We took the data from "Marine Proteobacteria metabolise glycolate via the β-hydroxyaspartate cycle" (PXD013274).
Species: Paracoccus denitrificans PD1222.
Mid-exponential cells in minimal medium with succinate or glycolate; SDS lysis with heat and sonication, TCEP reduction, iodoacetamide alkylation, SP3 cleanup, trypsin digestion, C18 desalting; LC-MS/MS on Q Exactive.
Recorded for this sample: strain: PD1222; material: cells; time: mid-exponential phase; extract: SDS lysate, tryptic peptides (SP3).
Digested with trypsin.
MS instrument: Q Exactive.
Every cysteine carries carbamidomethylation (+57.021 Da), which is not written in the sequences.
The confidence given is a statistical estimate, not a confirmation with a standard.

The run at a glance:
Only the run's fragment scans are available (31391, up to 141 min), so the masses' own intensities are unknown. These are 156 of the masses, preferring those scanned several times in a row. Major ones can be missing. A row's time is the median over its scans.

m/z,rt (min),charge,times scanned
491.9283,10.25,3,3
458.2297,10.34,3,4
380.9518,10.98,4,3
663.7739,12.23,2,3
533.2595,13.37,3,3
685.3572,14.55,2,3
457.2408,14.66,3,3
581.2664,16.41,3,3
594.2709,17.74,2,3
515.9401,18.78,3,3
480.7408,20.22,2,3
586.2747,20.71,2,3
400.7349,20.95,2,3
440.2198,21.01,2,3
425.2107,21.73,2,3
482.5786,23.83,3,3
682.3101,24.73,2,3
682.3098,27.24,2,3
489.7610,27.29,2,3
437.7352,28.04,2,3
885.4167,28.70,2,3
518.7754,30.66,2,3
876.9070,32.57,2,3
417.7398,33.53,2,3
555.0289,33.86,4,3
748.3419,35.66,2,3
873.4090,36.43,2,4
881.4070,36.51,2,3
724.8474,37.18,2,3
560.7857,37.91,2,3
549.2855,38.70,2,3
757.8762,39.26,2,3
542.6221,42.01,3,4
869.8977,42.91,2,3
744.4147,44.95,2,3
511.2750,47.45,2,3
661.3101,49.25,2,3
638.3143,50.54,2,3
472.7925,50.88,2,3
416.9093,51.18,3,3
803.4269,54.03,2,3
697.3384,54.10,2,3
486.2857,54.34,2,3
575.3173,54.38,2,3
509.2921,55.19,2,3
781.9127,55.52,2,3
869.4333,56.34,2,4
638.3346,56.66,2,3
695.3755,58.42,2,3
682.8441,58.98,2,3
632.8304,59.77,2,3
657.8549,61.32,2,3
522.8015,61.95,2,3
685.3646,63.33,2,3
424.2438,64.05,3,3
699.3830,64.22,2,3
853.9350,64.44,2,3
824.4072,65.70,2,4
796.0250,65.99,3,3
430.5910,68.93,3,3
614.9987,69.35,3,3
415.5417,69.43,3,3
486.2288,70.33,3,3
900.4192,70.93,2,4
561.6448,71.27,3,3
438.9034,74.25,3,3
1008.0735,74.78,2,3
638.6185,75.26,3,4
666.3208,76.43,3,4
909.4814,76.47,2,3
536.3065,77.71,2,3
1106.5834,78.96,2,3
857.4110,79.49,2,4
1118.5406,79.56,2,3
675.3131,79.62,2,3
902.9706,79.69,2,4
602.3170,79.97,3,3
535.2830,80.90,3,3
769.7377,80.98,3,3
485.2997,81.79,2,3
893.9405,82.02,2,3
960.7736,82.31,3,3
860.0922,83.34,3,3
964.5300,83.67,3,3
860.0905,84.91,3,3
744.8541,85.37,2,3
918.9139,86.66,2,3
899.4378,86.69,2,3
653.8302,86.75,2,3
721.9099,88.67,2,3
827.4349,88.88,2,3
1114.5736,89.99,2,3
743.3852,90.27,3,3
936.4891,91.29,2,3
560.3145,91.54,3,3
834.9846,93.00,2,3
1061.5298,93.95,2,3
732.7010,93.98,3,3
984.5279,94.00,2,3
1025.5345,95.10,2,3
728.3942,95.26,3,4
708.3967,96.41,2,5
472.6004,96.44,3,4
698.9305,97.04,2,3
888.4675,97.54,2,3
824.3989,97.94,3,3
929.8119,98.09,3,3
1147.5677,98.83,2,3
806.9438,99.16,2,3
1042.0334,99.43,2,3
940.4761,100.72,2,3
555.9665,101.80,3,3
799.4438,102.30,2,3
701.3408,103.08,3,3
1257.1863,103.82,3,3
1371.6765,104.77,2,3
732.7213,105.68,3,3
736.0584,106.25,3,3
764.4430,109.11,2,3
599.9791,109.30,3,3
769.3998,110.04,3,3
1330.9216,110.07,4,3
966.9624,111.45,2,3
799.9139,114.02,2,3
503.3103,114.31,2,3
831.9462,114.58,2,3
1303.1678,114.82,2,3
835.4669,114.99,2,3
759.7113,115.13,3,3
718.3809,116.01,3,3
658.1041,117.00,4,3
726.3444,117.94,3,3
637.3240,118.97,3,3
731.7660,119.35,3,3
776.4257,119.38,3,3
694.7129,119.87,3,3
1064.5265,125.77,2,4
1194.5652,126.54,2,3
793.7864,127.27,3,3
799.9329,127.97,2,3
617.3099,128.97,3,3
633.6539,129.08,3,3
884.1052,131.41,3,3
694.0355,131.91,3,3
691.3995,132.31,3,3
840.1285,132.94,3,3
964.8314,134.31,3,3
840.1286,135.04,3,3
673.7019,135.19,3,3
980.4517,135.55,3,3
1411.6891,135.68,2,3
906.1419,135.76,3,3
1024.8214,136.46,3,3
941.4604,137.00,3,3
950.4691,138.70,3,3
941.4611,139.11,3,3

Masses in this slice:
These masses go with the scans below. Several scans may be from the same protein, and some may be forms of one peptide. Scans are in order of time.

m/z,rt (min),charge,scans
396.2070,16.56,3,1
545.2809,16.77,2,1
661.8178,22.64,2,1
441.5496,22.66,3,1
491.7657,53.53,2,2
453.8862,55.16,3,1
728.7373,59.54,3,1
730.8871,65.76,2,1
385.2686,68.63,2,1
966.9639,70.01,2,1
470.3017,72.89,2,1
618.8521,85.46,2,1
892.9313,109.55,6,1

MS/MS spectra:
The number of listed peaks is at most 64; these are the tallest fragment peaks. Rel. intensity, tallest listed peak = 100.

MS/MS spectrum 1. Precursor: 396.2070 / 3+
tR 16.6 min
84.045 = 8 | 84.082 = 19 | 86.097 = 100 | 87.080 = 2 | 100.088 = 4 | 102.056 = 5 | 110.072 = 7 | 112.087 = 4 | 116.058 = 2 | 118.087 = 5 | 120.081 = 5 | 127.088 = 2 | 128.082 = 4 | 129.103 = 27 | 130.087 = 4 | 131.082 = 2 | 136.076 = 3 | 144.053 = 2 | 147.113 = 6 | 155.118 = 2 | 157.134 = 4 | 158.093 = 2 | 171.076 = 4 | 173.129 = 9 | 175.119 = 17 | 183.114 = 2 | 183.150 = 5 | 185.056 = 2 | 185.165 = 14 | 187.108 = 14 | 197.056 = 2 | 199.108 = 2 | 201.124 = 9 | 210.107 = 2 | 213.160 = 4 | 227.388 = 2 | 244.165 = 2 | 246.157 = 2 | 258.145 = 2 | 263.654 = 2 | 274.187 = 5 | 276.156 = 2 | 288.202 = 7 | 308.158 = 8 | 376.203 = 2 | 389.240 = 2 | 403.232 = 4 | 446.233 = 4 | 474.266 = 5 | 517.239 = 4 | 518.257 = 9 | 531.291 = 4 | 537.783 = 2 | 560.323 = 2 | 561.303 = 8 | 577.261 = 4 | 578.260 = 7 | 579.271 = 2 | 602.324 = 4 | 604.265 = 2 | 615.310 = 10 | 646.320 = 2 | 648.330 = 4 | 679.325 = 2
Suggested sequence: KIGDGTPDEVR
ID confidence: 99%
Protein: Amino acid/amide ABC transporter ATP-binding protein 1, HAAT family (Pden_0049, A1AY22)
Peak identities: 175.119 (y(1)), 274.187 (y(2)), 403.232 (y(3)), 518.257 (y(4)), 615.310 (y(5)), 308.158 (y(5)^2), 158.093 (y(1)-NH3), 199.108 (b(4)-NH3^2), 84.045 (imm E-H2O), 84.082 (imm K-NH3), 86.097 (imm L/I), 102.056 (imm E), 112.087 (imm R-NH3)

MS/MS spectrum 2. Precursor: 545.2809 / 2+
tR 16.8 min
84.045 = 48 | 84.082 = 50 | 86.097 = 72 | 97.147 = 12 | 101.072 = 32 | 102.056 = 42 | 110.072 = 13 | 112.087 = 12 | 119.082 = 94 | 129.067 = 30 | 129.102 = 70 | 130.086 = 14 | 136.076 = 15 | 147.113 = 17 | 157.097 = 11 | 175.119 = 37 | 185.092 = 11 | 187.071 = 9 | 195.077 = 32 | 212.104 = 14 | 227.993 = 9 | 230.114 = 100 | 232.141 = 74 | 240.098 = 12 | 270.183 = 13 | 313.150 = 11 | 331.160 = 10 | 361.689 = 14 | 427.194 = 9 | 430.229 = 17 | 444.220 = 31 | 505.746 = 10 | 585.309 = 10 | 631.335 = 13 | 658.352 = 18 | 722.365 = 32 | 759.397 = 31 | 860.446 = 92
Suggested sequence: TQTTITPDGR
ID confidence: 99%
Protein: Amino acid/amide ABC transporter ATP-binding protein 1, HAAT family (Pden_0049, A1AY22)
Peak identities: 175.119 (y(1)), 232.141 (y(2)), 444.220 (y(4)), 658.352 (y(6)), 759.397 (y(7)), 860.446 (y(8)), 230.114 (b(2)), 331.160 (b(3)), 427.194 (y(4)-NH3), 212.104 (b(2)-H2O), 313.150 (b(3)-H2O), 84.045 (imm Q-NH3), 86.097 (imm L/I), 101.072 (imm Q), 112.087 (imm R-NH3)

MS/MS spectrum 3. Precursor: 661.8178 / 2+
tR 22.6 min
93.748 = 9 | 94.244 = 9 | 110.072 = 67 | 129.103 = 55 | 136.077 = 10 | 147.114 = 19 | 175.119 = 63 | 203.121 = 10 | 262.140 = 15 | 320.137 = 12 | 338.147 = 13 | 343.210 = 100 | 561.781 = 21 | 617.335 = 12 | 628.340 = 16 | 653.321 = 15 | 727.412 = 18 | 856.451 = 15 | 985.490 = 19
Suggested sequence: EAHEEVGLDPAR
ID confidence: 99%
Protein: NUDIX hydrolase (Pden_2574, A1B567)
Peak identities: 175.119 (y(1)), 343.210 (y(3)), 628.340 (y(6)), 727.412 (y(7)), 856.451 (y(8)), 985.490 (y(9)), 561.781 (y(10)^2), 338.147 (b(3)), 320.137 (b(3)-H2O), 110.072 (imm H)

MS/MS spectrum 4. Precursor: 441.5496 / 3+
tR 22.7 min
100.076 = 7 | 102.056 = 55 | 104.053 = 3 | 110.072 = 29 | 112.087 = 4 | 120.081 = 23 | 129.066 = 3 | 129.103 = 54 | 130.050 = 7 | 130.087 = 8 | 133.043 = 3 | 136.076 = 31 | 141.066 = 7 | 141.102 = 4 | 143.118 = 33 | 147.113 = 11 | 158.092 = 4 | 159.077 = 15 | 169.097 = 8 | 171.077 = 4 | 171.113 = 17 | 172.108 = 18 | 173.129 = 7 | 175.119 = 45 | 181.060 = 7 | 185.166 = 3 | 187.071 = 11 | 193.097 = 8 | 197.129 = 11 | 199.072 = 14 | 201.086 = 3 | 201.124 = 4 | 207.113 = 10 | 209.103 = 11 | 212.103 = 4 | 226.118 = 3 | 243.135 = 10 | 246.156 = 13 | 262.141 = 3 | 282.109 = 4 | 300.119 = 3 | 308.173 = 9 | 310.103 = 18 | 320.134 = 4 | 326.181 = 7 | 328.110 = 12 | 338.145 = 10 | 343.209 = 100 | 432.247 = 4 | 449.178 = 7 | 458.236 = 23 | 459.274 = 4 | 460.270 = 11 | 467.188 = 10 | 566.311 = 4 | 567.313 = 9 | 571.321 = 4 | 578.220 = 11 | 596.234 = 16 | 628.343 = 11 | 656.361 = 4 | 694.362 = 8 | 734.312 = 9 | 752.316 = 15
The same neutral mass as scan 3, at another charge and at about the same time. The peaks in common include scan 3's b(3), y(1), y(3) and y(6).
Suggested sequence: EAHEEVGLDPAR
ID confidence: 99%
Protein: NUDIX hydrolase (Pden_2574, A1B567)
Peak identities: 175.119 (y(1)), 246.156 (y(2)), 343.209 (y(3)), 172.108 (y(3)^2), 458.236 (y(4)), 571.321 (y(5)), 628.343 (y(6)), 201.086 (b(2)), 338.145 (b(3)), 467.188 (b(4)), 596.234 (b(5)), 752.316 (b(7)), 158.092 (y(1)-NH3), 326.181 (y(3)-NH3), 320.134 (b(3)-H2O), 449.178 (b(4)-H2O), 578.220 (b(5)-H2O), 734.312 (b(7)-H2O), 102.056 (a(1)), 141.102 (internal PA-CO), 143.118 (internal GL-CO), 169.097 (internal PA), 171.113 (internal GL), 209.103 (internal AH), 110.072 (imm H), 112.087 (imm R-NH3)

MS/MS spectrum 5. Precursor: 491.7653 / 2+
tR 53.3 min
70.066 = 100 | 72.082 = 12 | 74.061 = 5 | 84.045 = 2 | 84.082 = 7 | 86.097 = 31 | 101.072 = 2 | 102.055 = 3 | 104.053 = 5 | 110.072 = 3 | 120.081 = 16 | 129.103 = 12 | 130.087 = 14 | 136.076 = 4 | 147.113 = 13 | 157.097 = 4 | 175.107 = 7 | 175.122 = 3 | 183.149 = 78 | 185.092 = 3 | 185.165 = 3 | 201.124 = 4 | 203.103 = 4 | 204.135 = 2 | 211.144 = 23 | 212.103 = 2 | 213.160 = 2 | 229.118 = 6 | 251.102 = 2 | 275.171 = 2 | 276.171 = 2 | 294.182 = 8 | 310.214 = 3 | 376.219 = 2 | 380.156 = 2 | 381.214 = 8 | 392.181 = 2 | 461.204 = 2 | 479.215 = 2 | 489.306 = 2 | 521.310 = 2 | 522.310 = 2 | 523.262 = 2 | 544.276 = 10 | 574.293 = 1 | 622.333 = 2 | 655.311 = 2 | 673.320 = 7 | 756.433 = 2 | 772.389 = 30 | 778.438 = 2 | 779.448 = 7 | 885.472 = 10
Suggested sequence: PIVEYSFK
ID confidence: 90%
Peak identities: 147.113 (y(1)), 294.182 (y(2)), 381.214 (y(3)), 544.276 (y(4)), 673.320 (y(5)), 772.389 (y(6)), 885.472 (y(7)), 211.144 (b(2)), 310.214 (b(3)), 129.103 (y(1)-H2O), 130.087 (y(1)-NH3), 276.171 (y(2)-H2O), 655.311 (y(5)-H2O), 183.149 (a(2)), 185.165 (internal IV-CO), 201.124 (internal VE-CO), 213.160 (internal IV), 229.118 (internal VE), 251.102 (internal YS), 392.181 (internal VEY), 479.215 (internal VEYS), 70.066 (imm P), 72.082 (imm V), 84.045 (imm E-H2O), 84.082 (imm K-NH3), 86.097 (imm L/I), 102.055 (imm E), 120.081 (imm F), 136.076 (imm Y)

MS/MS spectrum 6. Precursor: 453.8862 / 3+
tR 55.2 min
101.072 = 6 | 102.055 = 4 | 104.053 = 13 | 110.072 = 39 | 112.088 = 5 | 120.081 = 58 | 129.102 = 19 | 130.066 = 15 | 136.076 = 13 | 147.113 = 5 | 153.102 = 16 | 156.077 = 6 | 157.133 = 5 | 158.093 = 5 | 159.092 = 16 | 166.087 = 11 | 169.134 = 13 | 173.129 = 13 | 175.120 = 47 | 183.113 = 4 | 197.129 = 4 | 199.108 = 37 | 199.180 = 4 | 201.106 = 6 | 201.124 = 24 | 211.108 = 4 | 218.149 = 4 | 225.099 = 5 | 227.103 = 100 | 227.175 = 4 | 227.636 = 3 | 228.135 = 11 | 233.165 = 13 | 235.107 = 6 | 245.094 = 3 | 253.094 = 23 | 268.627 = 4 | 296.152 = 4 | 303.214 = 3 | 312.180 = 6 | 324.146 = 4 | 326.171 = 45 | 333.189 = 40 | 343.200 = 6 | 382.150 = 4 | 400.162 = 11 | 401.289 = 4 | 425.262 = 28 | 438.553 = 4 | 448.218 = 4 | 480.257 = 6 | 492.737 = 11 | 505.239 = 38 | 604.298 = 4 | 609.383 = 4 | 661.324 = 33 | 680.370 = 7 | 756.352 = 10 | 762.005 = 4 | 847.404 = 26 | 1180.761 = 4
Suggested sequence: LFDHWGVGDGTR
ID confidence: 99%
Protein: TPM domain-containing protein (Pden_4501, A1BAM1)
Peak identities: 175.120 (y(1)), 333.189 (y(3)), 448.218 (y(4)), 505.239 (y(5)), 604.298 (y(6)), 661.324 (y(7)), 847.404 (y(8)), 492.737 (y(9)^2), 756.352 (b(6)), 158.093 (y(1)-NH3), 233.165 (a(2)), 400.162 (internal FDH), 110.072 (imm H), 112.088 (imm R-NH3), 120.081 (imm F), 159.092 (imm W)

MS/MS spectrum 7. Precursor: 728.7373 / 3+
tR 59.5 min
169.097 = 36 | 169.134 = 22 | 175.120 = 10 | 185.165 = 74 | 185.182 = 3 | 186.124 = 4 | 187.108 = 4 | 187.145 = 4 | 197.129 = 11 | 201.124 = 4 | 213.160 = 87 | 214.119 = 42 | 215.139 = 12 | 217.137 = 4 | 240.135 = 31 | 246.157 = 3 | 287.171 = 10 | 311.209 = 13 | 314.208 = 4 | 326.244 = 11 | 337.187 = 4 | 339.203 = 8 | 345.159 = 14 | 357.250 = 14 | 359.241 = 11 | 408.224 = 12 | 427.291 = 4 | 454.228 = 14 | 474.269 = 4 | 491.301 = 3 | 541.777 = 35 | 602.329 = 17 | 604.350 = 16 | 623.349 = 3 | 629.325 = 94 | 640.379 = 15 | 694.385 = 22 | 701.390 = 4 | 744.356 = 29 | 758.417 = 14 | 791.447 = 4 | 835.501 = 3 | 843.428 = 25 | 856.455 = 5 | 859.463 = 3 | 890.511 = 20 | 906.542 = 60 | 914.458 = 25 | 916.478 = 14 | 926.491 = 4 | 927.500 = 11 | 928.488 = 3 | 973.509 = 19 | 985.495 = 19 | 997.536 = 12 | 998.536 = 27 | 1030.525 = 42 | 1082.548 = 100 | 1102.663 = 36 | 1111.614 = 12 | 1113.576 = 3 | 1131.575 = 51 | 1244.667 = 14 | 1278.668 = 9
Suggested sequence: LVTGKPPAAAPVPAAVDPVREE
ID confidence: 90%
Protein: ABC transporter related protein (Pden_2413, A1B4Q7)
Peak identities: 629.325 (y(5)), 744.356 (y(6)), 843.428 (y(7)), 914.458 (y(8)), 985.495 (y(9)), 1082.548 (y(10)), 541.777 (y(10)^2), 1278.668 (y(12)), 213.160 (b(2)), 314.208 (b(3)), 835.501 (b(9)), 906.542 (b(10)), 1102.663 (b(12)), 927.500 (y(19)-NH3^2), 185.165 (a(2)), 169.097 (internal PA), 169.134 (internal PV-CO), 186.124 (internal GK), 197.129 (internal PV), 201.124 (internal VT), 240.135 (internal PAA), 287.171 (internal TGK), 337.187 (internal PPAA), 339.203 (internal AAPV), 408.224 (internal PPAAA), 454.228 (internal PAAVD)
Likely interfering peptide: VNMLAADNPATPLK, charge 2, m/z 727.89; its peaks: 214.119 (b(2)), 345.159 (b(3)), 357.250 (y(3)), 926.491 (y(9)), 997.536 (y(10))

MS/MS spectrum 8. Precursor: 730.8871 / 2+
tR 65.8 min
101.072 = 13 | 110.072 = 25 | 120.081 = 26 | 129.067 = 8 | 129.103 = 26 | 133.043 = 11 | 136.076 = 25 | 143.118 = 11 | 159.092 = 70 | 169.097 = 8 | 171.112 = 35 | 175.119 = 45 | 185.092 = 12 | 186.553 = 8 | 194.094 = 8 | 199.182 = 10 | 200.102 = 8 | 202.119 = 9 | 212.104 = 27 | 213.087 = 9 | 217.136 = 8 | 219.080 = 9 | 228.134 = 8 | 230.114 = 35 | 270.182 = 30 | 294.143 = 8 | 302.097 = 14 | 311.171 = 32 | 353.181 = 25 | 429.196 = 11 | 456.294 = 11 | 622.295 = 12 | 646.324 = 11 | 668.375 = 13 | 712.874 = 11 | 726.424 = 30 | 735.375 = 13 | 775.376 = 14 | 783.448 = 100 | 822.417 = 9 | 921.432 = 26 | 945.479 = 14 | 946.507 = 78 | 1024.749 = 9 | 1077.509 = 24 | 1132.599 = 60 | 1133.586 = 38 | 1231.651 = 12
Suggested sequence: QTVWYGPNGAVLR
ID confidence: 99%
Protein: TPM domain-containing protein (Pden_4501, A1BAM1)
Peak identities: 175.119 (y(1)), 726.424 (y(7)), 783.448 (y(8)), 946.507 (y(9)), 1132.599 (y(10)), 1231.651 (y(11)), 230.114 (b(2)), 212.104 (b(2)-H2O), 213.087 (b(2)-NH3), 311.171 (b(3)-H2O), 101.072 (a(1)), 202.119 (a(2)), 129.067 (internal GA), 143.118 (internal AV-CO), 171.112 (internal AV), 228.134 (internal GAV), 136.076 (imm Y), 159.092 (imm W)
Likely interfering peptide: GHGVDGVILCPAAGTDPDLPAR, charge 3, m/z 730.03; its peaks: 456.294 (y(4)), 622.295 (b(7)), 668.375 (y(6)), 735.375 (b(8))

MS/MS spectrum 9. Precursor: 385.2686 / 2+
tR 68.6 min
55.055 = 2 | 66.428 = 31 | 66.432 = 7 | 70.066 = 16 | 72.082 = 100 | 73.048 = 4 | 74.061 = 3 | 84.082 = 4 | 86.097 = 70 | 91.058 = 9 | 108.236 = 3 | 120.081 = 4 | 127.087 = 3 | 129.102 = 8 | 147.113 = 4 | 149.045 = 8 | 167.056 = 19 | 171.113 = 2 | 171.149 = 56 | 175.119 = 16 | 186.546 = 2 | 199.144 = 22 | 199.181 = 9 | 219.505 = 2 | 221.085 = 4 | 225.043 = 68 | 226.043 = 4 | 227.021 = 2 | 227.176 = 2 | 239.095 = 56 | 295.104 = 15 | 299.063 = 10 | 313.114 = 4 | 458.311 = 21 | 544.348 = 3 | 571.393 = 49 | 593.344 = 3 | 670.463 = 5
Suggested sequence: VVLGLLR
ID confidence: 60%
Protein: Uncharacterized protein (Pden_2053, A1B3Q1), if the peptide is right
Peak identities: 175.119 (y(1)), 458.311 (y(4)), 571.393 (y(5)), 670.463 (y(6)), 199.144 (b(2)), 171.149 (a(2)), 171.113 (internal LG), 199.181 (internal LL-CO), 227.176 (internal LL), 72.082 (imm V), 86.097 (imm L/I)

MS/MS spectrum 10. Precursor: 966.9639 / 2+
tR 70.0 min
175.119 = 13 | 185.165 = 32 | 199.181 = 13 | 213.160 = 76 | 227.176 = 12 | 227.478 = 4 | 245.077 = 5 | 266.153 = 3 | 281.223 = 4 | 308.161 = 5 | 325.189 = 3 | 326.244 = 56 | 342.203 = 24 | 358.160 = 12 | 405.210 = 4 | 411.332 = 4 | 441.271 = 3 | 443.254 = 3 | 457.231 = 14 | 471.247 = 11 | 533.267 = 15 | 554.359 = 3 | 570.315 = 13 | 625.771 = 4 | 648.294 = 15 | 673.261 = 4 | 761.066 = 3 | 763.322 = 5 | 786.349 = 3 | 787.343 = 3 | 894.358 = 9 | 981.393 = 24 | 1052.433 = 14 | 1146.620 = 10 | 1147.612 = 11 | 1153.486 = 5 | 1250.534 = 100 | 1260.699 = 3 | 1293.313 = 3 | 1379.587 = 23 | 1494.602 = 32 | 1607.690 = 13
Suggested sequence: IVLLDEPTASMDDQTER
ID confidence: 99%
Protein: ABC transporter related protein (Pden_2413, A1B4Q7)
Peak identities: 175.119 (y(1)), 405.210 (y(3)), 533.267 (y(4)), 648.294 (y(5)), 763.322 (y(6)), 894.358 (y(7)), 981.393 (y(8)), 1052.433 (y(9)), 1153.486 (y(10)), 1250.534 (y(11)), 625.771 (y(11)^2), 1379.587 (y(12)), 1494.602 (y(13)), 1607.690 (y(14)), 213.160 (b(2)), 326.244 (b(3)), 554.359 (b(5)), 185.165 (a(2)), 199.181 (internal LL-CO), 227.176 (internal LL), 245.077 (internal DE), 342.203 (internal LLD), 358.160 (internal LDE), 441.271 (internal VLLD), 471.247 (internal LLDE)

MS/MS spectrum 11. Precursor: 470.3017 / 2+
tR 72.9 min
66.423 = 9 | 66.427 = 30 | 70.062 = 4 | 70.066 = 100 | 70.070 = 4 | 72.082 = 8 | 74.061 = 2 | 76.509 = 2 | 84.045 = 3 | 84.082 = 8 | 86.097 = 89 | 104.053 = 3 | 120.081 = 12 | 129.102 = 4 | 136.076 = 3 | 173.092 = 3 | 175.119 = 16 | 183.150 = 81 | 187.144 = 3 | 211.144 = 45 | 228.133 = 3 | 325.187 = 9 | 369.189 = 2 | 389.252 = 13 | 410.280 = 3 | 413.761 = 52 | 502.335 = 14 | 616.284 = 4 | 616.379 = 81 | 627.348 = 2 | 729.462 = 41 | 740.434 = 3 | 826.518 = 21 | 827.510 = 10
Suggested sequence: LPINITIR
ID confidence: 90%
Peak identities: 175.119 (y(1)), 389.252 (y(3)), 502.335 (y(4)), 616.379 (y(5)), 729.462 (y(6)), 826.518 (y(7)), 413.761 (y(7)^2), 211.144 (b(2)), 183.150 (a(2)), 228.133 (internal IN), 325.187 (internal PIN), 70.066 (imm P), 74.061 (imm T), 86.097 (imm L/I)

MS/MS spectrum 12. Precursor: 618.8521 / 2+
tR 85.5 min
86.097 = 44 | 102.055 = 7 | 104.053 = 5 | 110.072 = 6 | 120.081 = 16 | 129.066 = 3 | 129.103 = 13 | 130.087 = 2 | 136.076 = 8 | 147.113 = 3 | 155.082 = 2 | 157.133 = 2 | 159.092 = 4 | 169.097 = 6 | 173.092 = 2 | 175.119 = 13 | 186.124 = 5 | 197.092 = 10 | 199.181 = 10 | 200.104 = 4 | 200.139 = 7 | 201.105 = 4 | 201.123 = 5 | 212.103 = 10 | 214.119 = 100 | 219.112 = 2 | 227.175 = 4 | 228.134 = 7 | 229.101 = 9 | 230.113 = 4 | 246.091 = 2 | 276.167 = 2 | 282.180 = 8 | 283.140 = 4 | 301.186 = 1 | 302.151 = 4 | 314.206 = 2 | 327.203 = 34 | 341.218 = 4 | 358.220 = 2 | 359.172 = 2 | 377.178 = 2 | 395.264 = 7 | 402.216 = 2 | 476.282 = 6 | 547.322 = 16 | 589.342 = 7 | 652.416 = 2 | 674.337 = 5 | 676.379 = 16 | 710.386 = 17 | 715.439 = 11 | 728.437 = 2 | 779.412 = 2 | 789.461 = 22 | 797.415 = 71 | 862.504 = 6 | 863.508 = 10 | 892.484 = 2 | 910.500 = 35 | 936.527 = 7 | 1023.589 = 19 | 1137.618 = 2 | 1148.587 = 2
Suggested sequence: VNLLSYASLTR
ID confidence: 99%
Protein: Short-chain dehydrogenase/reductase SDR (Pden_0192, A1AYG4)
Peak identities: 175.119 (y(1)), 276.167 (y(2)), 476.282 (y(4)), 547.322 (y(5)), 710.386 (y(6)), 797.415 (y(7)), 910.500 (y(8)), 1023.589 (y(9)), 1137.618 (y(10)), 214.119 (b(2)), 327.203 (b(3)), 779.412 (y(7)-H2O), 892.484 (y(8)-H2O), 197.092 (b(2)-NH3), 186.124 (a(2)), 199.181 (internal LL-CO), 200.139 (internal NL-CO), 201.123 (internal LS), 227.175 (internal LL), 228.134 (internal NL), 314.206 (internal LLS), 341.218 (internal NLL), 86.097 (imm L/I), 136.076 (imm Y)

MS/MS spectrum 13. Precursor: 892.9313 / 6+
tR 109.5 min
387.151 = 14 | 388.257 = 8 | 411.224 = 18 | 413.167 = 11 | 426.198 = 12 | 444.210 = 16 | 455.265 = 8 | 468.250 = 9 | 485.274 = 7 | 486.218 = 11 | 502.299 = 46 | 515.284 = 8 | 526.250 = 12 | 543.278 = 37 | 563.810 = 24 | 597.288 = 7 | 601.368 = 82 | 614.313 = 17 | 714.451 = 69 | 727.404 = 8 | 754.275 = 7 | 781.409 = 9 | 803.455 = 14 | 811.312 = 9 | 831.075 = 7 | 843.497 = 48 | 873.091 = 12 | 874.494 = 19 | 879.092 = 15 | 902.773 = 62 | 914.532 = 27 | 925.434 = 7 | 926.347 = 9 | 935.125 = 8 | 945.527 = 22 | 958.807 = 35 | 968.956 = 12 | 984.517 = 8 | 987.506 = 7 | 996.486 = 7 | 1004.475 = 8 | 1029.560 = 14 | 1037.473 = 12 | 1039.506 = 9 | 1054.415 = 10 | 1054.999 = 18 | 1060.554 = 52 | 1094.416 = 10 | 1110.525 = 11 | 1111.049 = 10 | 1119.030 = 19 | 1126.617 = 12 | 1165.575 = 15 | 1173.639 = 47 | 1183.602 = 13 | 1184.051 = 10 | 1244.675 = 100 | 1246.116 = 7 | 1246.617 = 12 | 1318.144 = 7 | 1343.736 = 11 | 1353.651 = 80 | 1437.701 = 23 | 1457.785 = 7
Suggested sequence: unidentified

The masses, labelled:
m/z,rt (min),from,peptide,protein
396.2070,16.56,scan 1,KIGDGTPDEVR,"Amino acid/amide ABC transporter ATP-binding protein 1, HAAT family (A1AY22)"
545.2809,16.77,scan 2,TQTTITPDGR,"Amino acid/amide ABC transporter ATP-binding protein 1, HAAT family (A1AY22)"
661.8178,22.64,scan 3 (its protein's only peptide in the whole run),EAHEEVGLDPAR,NUDIX hydrolase (A1B567) (rests on one peptide)
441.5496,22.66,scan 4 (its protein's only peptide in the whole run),EAHEEVGLDPAR,NUDIX hydrolase (A1B567) (rests on one peptide)
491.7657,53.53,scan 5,PIVEYSFK,-
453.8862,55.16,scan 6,LFDHWGVGDGTR,TPM domain-containing protein (A1BAM1)
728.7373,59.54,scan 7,LVTGKPPAAAPVPAAVDPVREE,ABC transporter related protein (A1B4Q7)
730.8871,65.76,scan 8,QTVWYGPNGAVLR,TPM domain-containing protein (A1BAM1)
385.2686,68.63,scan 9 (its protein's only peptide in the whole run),VVLGLLR (uncertain),"Uncharacterized protein (A1B3Q1), if the peptide is right (rests on one peptide)"
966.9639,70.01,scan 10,IVLLDEPTASMDDQTER,ABC transporter related protein (A1B4Q7)
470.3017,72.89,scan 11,LPINITIR,-
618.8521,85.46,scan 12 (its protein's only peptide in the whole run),VNLLSYASLTR,Short-chain dehydrogenase/reductase SDR (A1AYG4) (rests on one peptide)
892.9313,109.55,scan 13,unknown,-

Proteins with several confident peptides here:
- Scans 1 and 2: 2 peptides of Amino acid/amide ABC transporter ATP-binding protein 1, HAAT family (Pden_0049, A1AY22). These scans cover residues 2-11 and 244-254 of its 269 residues.
- Scans 6 and 8: 2 peptides of TPM domain-containing protein (Pden_4501, A1BAM1). These scans cover residues 101-112 and 272-284 of its 311 residues.
- Scans 7 and 10: 2 peptides of ABC transporter related protein (Pden_2413, A1B4Q7). These scans cover residues 662-678 and 744-765 of its 765 residues.